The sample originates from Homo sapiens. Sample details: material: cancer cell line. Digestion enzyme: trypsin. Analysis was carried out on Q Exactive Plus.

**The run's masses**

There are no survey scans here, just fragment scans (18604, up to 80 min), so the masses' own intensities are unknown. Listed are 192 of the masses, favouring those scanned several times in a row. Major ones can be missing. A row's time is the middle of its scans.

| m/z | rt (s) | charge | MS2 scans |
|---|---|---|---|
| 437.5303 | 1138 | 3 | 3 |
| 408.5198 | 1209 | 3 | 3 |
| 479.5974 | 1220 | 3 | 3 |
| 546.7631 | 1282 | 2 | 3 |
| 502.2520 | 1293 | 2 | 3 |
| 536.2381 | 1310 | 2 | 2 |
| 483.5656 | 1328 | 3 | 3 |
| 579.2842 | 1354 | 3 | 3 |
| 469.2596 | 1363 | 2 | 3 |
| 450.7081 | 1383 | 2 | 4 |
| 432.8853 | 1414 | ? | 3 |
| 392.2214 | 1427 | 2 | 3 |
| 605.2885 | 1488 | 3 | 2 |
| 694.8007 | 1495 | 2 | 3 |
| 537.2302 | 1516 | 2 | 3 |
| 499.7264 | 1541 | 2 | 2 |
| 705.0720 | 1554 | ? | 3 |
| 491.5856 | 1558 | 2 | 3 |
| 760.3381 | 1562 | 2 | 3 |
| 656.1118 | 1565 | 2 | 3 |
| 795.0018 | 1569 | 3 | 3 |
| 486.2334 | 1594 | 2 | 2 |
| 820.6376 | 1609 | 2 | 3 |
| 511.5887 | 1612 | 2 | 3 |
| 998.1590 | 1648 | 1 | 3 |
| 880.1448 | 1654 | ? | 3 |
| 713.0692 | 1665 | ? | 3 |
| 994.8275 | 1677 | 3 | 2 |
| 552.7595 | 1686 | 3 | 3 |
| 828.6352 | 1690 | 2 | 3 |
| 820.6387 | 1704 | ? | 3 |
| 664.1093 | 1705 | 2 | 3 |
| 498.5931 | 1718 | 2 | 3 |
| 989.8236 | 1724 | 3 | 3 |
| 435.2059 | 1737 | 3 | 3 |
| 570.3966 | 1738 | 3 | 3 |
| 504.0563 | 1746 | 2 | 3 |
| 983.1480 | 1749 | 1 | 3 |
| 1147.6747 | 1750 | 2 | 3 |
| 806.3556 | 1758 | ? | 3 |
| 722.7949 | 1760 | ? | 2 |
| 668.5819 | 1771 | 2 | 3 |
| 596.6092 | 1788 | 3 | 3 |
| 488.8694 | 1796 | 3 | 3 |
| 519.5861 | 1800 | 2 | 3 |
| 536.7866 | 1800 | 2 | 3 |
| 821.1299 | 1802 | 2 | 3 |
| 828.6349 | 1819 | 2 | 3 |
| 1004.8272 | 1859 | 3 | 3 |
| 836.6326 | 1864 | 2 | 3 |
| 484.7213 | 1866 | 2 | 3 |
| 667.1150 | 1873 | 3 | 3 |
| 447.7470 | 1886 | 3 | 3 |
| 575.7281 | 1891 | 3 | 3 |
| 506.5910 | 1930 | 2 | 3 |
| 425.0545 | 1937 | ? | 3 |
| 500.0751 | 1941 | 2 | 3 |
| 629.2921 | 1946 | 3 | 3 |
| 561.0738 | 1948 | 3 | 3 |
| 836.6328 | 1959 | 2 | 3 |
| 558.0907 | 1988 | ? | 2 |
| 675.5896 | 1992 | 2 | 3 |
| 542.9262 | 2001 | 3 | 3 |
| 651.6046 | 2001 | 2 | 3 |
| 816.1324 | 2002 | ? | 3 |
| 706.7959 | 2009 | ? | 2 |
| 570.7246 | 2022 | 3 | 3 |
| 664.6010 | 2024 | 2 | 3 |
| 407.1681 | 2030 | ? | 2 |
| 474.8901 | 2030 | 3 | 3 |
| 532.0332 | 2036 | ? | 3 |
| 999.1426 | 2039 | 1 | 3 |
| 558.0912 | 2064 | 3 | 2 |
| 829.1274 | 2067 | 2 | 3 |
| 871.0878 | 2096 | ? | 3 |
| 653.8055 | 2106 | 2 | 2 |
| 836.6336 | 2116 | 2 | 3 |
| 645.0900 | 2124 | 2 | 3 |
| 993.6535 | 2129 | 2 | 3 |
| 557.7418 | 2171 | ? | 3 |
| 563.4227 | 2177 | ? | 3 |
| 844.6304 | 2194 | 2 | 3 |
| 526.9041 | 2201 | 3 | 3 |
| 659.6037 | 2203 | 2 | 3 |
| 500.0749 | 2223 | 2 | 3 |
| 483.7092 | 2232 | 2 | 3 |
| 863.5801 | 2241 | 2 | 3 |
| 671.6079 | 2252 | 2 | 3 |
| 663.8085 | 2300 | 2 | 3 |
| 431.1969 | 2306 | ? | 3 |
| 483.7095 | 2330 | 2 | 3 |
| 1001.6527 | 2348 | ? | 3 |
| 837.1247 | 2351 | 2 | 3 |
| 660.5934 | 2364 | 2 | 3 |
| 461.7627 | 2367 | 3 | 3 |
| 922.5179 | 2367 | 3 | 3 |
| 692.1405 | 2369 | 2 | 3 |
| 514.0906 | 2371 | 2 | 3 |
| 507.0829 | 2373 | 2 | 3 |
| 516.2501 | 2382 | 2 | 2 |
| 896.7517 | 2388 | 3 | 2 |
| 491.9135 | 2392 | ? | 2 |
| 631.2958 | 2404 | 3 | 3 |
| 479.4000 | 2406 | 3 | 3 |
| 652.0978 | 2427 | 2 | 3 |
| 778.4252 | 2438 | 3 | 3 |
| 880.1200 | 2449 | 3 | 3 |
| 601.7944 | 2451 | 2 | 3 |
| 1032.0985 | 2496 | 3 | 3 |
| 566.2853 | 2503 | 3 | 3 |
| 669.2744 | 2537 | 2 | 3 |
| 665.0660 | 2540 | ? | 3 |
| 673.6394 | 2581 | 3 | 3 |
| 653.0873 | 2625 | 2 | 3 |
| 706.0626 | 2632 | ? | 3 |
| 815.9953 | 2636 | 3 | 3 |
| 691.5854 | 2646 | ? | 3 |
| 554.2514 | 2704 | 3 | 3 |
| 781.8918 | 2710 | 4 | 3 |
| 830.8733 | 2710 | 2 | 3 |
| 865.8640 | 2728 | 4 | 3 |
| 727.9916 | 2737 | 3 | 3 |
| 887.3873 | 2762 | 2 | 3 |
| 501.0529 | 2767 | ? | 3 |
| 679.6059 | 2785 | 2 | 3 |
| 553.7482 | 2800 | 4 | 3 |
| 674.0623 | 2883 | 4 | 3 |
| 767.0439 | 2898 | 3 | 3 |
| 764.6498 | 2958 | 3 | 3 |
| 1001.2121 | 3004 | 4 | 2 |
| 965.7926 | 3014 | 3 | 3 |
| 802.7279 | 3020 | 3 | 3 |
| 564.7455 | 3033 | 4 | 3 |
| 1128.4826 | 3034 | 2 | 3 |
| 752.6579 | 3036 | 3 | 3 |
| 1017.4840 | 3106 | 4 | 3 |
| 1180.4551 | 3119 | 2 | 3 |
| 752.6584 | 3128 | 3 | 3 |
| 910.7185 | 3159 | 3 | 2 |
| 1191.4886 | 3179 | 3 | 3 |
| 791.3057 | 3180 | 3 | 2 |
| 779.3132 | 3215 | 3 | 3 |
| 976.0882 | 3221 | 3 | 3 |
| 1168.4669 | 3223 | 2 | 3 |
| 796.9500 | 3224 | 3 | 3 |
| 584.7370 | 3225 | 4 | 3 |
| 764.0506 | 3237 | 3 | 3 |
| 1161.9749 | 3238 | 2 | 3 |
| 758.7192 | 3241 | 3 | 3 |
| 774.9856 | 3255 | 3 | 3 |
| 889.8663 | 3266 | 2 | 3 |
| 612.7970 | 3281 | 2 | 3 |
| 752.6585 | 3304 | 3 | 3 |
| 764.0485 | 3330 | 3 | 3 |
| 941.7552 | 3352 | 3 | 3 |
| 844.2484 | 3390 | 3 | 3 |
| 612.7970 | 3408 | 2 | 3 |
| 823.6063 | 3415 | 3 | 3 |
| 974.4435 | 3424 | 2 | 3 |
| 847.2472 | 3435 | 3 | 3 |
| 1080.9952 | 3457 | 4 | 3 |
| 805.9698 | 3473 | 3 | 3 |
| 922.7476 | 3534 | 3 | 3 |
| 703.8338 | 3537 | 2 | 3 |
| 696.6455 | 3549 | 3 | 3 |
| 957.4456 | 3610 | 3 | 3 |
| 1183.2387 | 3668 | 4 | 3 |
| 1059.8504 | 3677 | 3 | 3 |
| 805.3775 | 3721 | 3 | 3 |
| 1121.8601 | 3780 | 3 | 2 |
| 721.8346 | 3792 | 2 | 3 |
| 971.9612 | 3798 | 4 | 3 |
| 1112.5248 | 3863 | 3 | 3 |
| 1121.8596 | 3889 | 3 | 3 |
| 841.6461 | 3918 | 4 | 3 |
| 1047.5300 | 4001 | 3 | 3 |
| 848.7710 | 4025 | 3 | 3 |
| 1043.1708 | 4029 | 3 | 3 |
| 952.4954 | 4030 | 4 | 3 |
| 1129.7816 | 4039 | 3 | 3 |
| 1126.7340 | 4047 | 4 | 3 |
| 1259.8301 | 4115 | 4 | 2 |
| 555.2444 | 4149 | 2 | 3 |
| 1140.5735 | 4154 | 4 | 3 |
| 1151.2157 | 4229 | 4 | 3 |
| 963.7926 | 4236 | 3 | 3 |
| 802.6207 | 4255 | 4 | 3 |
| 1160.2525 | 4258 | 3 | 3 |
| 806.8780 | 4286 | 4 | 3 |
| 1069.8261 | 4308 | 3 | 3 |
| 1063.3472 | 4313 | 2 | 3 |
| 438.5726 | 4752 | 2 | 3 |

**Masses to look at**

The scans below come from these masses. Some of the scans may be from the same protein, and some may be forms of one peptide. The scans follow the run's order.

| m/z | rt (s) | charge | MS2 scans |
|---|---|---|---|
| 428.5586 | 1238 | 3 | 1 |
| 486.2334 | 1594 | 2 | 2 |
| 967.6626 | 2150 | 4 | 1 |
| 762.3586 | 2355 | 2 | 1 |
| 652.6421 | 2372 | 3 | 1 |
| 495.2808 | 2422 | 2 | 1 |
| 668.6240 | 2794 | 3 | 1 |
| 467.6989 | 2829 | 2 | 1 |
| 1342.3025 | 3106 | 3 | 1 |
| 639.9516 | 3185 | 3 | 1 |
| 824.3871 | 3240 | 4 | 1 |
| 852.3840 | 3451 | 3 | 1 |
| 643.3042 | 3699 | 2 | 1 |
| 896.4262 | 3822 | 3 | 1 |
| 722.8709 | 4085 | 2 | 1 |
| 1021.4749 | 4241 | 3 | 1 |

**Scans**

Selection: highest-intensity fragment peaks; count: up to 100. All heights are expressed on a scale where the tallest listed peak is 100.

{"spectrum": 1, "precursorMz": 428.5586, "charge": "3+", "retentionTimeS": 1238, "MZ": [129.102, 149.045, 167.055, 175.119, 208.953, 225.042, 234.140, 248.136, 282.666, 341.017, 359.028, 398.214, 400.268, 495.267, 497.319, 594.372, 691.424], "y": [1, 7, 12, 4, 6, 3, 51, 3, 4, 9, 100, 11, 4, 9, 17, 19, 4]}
Fragment assignments: y1+ = 175.119; y3+ = 400.268; y4+ = 497.319; y5+ = 594.372; y6+ = 691.424; b4-H3PO4+ = 398.214; b5-H3PO4+ = 495.267; b5-H3PO4++ = 248.136
Candidate peptides:
1. RTAS[Phospho]PPPPPKR (90%)
2. RT[Phospho]ASPPPPPKR (10%)

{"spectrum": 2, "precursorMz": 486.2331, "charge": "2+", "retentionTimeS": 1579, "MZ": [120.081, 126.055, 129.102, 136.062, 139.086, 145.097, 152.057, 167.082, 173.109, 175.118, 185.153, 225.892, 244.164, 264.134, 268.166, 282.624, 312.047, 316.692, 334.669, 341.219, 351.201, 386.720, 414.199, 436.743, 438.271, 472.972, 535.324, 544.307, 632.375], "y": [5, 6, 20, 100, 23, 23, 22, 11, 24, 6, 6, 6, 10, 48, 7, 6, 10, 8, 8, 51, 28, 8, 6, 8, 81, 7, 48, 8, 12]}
Fragment assignments: y2+ = 244.164; y3+ = 341.219; y4+ = 438.271; y5+ = 535.324; y5++ = 268.166; y6+ = 632.375; y6++ = 316.692; y1-H2O+ = 129.102; y7-H3PO4++ = 351.201; y8-H3PO4++ = 386.720; a2+ = 145.097
Candidate peptides:
1. TAS[Phospho]PPPPPK (98%)

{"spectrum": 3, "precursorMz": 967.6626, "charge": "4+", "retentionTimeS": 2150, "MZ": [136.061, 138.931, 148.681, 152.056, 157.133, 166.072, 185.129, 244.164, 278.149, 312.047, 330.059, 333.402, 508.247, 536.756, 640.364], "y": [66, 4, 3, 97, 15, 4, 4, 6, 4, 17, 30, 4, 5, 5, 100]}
Fragment assignments: y2+ = 244.164; y6+ = 640.364; y9++ = 508.247; y10++ = 536.756; b2+ = 185.129; a2+ = 157.133
Candidate peptides:
1. ALQADS[Phospho]PHSSSGMSEVHSPGEHSGQSQGPPT[Phospho]PPTTPK (15%)
2. ALQADSPHSSSGMSEVHS[Phospho]PGEHSGQSQGPPT[Phospho]PPTTPK (15%)

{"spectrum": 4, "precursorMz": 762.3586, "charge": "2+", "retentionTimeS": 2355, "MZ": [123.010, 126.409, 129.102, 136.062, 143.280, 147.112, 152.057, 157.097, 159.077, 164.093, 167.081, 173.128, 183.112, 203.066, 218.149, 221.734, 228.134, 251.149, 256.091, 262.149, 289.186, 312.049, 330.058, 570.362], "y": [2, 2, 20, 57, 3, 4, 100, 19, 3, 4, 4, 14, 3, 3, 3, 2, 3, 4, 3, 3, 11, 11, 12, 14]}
Fragment assignments: y1+ = 147.112; y2+ = 218.149; y3+ = 289.186; y6+ = 570.362; b2+ = 157.097; b3+ = 228.134; a2+ = 129.102
Candidate peptides:
1. GVASDSGGGVS[Phospho]PALAAK (75%)
2. GVASDS[Phospho]GGGVSPALAAK (10%)

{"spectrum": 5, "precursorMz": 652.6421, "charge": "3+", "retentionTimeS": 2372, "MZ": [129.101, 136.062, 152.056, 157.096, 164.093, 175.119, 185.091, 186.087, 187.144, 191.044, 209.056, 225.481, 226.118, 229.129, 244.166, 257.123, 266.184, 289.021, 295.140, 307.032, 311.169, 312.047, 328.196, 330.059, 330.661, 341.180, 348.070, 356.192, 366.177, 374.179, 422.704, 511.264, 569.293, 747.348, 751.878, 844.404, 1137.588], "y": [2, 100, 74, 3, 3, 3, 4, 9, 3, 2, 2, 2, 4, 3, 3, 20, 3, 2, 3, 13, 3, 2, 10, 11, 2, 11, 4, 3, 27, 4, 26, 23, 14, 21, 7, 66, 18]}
Fragment assignments: y1+ = 175.119; y6++ = 330.661; y7+ = 747.348; y7++ = 374.179; y8+ = 844.404; y8++ = 422.704; y11+ = 1137.588; y11++ = 569.293; b3+ = 186.087; b4+ = 257.123; b5+ = 356.192; y15-H3PO4++ = 751.878; a4+ = 229.129; a5+ = 328.196; internal VPSG = 341.180
Candidate peptides:
1. AGGAVPQS[Phospho]APPVPSGGSHFR (90%)

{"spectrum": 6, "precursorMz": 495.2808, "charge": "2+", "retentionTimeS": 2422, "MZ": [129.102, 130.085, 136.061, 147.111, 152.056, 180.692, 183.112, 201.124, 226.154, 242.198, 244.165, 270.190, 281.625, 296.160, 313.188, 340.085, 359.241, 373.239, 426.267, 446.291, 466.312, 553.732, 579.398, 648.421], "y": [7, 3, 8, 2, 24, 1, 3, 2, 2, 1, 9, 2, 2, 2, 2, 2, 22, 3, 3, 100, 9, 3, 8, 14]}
Fragment assignments: y1+ = 147.111; y2+ = 244.165; b2+ = 270.190; b4+ = 466.312; b5+ = 579.398; y1-H2O+ = 129.102; y1-NH3+ = 130.085; y2-H2O+ = 226.154; y3-H3PO4+ = 313.188; y4-H3PO4+ = 426.267; b6-H3PO4+ = 648.421; b7-H3PO4++ = 373.239; a2+ = 242.198; prec-H3PO4++ = 446.291
Candidate peptides:
1. RIPVLS[Phospho]PK (99%)

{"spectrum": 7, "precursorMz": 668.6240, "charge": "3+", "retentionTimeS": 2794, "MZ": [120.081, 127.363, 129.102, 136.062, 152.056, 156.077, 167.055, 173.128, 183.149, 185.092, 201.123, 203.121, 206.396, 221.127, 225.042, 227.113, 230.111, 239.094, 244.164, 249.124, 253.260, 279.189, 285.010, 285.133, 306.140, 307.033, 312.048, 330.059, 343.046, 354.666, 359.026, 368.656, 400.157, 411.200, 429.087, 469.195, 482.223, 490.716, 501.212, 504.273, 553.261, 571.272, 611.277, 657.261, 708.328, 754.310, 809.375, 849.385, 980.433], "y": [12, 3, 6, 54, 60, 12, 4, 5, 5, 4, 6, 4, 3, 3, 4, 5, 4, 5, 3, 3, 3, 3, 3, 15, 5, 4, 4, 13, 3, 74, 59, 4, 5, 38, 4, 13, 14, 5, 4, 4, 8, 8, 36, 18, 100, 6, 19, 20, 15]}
Fragment assignments: y1+ = 156.077; y2+ = 227.113; y6+ = 611.277; y6++ = 306.140; y7+ = 708.328; y7++ = 354.666; y8+ = 809.375; b2+ = 285.133; b3+ = 400.157; b4+ = 501.212; b6-H3PO4+ = 657.261; b7-H3PO4+ = 754.310; internal VT-CO = 173.128; internal PS = 185.092; internal VT = 201.123; internal PPSAE = 482.223; internal PPSAEA = 553.261; F immonium = 120.081
Candidate peptides:
1. FHDTSS[Phospho]PLMVTPPSAEAH (65%)
2. FHDTS[Phospho]SPLMVTPPSAEAH (30%)

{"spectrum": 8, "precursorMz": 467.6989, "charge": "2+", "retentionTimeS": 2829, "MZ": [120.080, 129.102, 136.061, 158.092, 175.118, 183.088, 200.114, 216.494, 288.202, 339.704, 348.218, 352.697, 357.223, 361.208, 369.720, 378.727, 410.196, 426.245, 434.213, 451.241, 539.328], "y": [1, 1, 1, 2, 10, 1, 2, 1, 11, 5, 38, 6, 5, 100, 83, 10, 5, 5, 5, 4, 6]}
Fragment assignments: none
Candidate peptides: not identified

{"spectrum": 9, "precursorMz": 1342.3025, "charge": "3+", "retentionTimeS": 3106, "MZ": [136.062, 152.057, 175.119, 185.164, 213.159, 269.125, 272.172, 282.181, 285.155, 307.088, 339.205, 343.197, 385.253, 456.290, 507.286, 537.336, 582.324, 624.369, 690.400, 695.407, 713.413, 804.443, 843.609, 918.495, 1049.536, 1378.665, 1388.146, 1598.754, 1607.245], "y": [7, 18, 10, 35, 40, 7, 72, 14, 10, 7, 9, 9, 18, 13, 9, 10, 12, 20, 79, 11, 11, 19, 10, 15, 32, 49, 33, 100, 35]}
Fragment assignments: y1+ = 175.119; y2+ = 272.172; y3+ = 385.253; y6+ = 690.400; y7+ = 804.443; y8+ = 918.495; y9+ = 1049.536; y12+ = 1378.665; b2+ = 213.159; b5+ = 456.290; b8+ = 713.413; b7-H2O+ = 624.369; b8-H2O+ = 695.407; a2+ = 185.164; internal PGN = 269.125; internal AIP = 282.181; internal VVGS = 343.197
Candidate peptides:
1. IVVGSSVAPGNTAPSPSSPTS[Phospho]PTSDATTSLEMNNPHAIPR (20%)
2. IVVGSSVAPGNTAPSPSS[Phospho]PTSPTSDATTSLEMNNPHAIPR (20%)
3. IVVGSSVAPGNTAPS[Phospho]PSSPTSPTSDATTSLEMNNPHAIPR (15%)
4. IVVGSSVAPGNTAPSPSSPTSPTS[Phospho]DATTSLEMNNPHAIPR (5%)

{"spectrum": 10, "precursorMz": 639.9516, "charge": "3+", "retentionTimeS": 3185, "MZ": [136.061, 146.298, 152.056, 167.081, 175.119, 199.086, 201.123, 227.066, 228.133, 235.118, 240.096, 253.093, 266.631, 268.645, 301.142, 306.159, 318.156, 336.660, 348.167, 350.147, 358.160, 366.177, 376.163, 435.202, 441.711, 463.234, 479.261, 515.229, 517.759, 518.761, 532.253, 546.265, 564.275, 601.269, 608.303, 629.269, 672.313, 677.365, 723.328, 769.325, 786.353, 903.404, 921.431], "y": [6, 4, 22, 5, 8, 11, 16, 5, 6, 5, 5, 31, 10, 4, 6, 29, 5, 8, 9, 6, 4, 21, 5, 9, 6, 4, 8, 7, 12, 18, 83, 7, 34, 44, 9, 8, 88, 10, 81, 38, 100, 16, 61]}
Fragment assignments: y1+ = 175.119; y2+ = 306.159; y3+ = 435.202; y4+ = 532.253; y4++ = 266.631; b5+ = 564.275; b6+ = 677.365; b8+ = 921.431; b9++ = 517.759; y4-NH3+ = 515.229; y5-H3PO4++ = 301.142; y6-H3PO4+ = 672.313; y6-H3PO4++ = 336.660; y7-H3PO4+ = 786.353; b3-H2O+ = 318.156; b5-H2O+ = 546.265; internal IN = 228.133; internal PH = 235.118; internal HD = 253.093; internal PHD = 350.147; internal LED = 358.160; internal HDI = 366.177; internal HDIL = 479.261
Candidate peptides:
1. TPHDILEDINAS[Phospho]PEMR (99%)

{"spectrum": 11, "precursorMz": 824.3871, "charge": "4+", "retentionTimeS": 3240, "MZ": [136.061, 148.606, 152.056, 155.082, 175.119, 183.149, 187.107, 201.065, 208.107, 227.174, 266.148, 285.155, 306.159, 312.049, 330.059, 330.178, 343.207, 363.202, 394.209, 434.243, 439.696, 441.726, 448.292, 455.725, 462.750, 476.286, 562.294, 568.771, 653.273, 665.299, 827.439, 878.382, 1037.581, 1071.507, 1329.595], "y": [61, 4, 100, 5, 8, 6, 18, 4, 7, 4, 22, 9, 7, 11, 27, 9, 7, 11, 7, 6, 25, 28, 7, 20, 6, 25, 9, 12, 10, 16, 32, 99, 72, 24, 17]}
Fragment assignments: y1+ = 175.119; y2+ = 306.159; y5+ = 653.273; y7+ = 878.382; y7++ = 439.696; y11+ = 1329.595; y11++ = 665.299; b5+ = 394.209; b7+ = 562.294; b10+ = 827.439; b12+ = 1037.581; b3-H2O+ = 208.107; internal GP = 155.082; internal PPA = 266.148; internal PPAP = 363.202; internal PPAPI = 476.286
Candidate peptides:
1. AGPPAPAPPAPIPPPAPSQSS[Phospho]PPEQPQSMEMR (55%)
2. AGPPAPAPPAPIPPPAPS[Phospho]QSSPPEQPQSMEMR (20%)
3. AGPPAPAPPAPIPPPAPSQS[Phospho]SPPEQPQSMEMR (15%)

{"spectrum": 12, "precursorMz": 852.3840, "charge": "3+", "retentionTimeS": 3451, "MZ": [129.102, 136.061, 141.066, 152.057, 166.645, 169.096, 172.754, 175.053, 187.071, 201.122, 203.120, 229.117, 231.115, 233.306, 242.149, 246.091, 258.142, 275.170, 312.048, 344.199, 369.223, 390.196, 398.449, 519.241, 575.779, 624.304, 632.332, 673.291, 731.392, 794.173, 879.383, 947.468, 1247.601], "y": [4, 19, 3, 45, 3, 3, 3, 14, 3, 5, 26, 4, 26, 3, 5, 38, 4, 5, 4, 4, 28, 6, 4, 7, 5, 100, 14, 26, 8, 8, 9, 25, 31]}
Fragment assignments: y2+ = 275.170; y3+ = 390.196; y4+ = 519.241; y5+ = 632.332; y6+ = 731.392; y8+ = 947.468; b2+ = 231.115; b3+ = 344.199; y1-H2O+ = 129.102; y2-NH3+ = 258.142; a2+ = 203.120; internal GE = 187.071; internal VT = 201.122; internal IQ = 242.149
Candidate peptides:
1. MVIQGPSS[Phospho]PQGEAM[Oxidation]VTDVLEDQK (70%)
2. MVIQGPS[Phospho]SPQGEAM[Oxidation]VTDVLEDQK (20%)

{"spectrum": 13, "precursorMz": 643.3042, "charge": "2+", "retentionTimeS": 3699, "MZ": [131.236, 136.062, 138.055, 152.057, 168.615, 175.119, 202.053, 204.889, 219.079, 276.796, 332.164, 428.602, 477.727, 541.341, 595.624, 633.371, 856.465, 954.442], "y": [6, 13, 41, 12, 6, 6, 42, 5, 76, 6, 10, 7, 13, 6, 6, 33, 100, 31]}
Fragment assignments: y1+ = 175.119; y5+ = 633.371; y8+ = 954.442; y8++ = 477.727; b2+ = 219.079; b3+ = 332.164; y8-H3PO4+ = 856.465
Candidate peptides:
1. AM[Oxidation]LPGS[Phospho]PLFTR (90%)

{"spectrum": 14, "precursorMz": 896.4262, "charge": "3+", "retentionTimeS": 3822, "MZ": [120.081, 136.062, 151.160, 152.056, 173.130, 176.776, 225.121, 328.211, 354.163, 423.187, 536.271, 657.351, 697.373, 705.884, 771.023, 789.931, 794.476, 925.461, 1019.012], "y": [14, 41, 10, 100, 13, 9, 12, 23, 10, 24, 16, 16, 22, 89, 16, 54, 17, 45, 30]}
Fragment assignments: y13++ = 657.351; y14++ = 705.884; y16++ = 789.931; b2+ = 225.121; b3+ = 354.163; y14-NH3++ = 697.373; y19-H3PO4++ = 925.461; b4-H2O+ = 423.187; b5-H2O+ = 536.271
Candidate peptides:
1. [Gln->pyro-Glu]-QLESLWSDS[Phospho]PAPPGPQAGPPSRPPR (75%)
2. [Gln->pyro-Glu]-QLESLWS[Phospho]DSPAPPGPQAGPPSRPPR (10%)

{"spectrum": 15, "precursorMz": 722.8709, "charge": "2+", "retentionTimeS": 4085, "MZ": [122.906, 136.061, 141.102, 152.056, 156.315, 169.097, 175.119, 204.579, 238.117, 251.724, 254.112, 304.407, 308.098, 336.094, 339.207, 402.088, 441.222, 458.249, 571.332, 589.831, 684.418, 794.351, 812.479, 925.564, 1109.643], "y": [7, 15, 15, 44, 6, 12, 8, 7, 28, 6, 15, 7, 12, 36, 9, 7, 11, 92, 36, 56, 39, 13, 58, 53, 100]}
Fragment assignments: y1+ = 175.119; y3+ = 458.249; y4+ = 571.332; y5+ = 684.418; y6+ = 812.479; y7+ = 925.564; y9+ = 1109.643; b2+ = 169.097; b3+ = 336.094; y3-NH3+ = 441.222; y10-H3PO4++ = 589.831; b3-H3PO4+ = 238.117; a2+ = 141.102; a3+ = 308.098
Candidate peptides:
1. PAS[Phospho]PSLQLLPWR (99%)

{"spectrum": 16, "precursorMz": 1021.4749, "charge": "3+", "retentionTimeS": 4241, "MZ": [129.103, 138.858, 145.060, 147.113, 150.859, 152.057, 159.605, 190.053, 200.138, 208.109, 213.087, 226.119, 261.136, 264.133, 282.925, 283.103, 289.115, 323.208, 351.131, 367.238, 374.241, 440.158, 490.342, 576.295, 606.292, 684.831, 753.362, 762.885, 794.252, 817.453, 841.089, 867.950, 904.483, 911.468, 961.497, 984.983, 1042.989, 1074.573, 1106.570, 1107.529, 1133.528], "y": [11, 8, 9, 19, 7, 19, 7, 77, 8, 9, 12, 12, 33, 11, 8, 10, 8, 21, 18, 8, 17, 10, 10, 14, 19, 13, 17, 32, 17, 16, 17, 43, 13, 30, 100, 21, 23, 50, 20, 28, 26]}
Fragment assignments: none
Candidate peptides: no peptide assigned

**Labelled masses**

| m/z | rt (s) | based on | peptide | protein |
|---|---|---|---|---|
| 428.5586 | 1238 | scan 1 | RTAS[Phospho]PPPPPKR (site uncertain) | SRRM1 |
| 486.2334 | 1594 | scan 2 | TAS[Phospho]PPPPPK | SRRM1 |
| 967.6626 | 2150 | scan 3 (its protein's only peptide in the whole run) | ALQADS[Phospho]PHSSSGMSEVHSPGEHSGQSQGPPT[Phospho]PPTTPK (only a guess) | SOX9, if the peptide is right (rests on one peptide) |
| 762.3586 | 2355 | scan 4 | GVASDSGGGVS[Phospho]PALAAK (site uncertain) | FMN2 |
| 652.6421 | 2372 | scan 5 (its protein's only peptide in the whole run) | AGGAVPQS[Phospho]APPVPSGGSHFR | ERF (rests on one peptide) |
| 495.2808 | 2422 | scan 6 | RIPVLS[Phospho]PK | ZC3H14 |
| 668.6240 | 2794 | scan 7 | FHDTSS[Phospho]PLMVTPPSAEAH (site uncertain) | EPS15L1 |
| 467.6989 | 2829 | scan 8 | unknown | - |
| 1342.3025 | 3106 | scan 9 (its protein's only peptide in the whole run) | IVVGSSVAPGNTAPSPSSPTS[Phospho]PTSDATTSLEMNNPHAIPR (only a guess) | NUMB, if the peptide is right (rests on one peptide) |
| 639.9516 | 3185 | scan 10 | TPHDILEDINAS[Phospho]PEMR | NCOA3 |
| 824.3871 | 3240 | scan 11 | AGPPAPAPPAPIPPPAPSQSS[Phospho]PPEQPQSMEMR (site uncertain) | PPP1R13L |
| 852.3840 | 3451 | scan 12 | MVIQGPSS[Phospho]PQGEAM[Oxidation]VTDVLEDQK (site uncertain) | TP53BP1 |
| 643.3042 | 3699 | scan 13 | AM[Oxidation]LPGS[Phospho]PLFTR | PPP1R13L |
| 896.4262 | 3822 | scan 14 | [Gln->pyro-Glu]-QLESLWSDS[Phospho]PAPPGPQAGPPSRPPR (site uncertain) | PPP1R13L |
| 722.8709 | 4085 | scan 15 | PAS[Phospho]PSLQLLPWR | PPP1R13L |
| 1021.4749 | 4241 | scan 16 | unknown | - |

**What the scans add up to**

- Scans 1 and 2: 2 peptides of Serine/arginine repetitive matrix protein 1 (SRRM1, Q8IYB3). These scans cover residues 613-623 of its 904 residues.
- Scans 11, 13, 14 and 15: 4 peptides of RelA-associated inhibitor (PPP1R13L, Q8WUF5). These scans cover residues 45-69, 278-289, 390-400 and 577-608 of its 828 residues.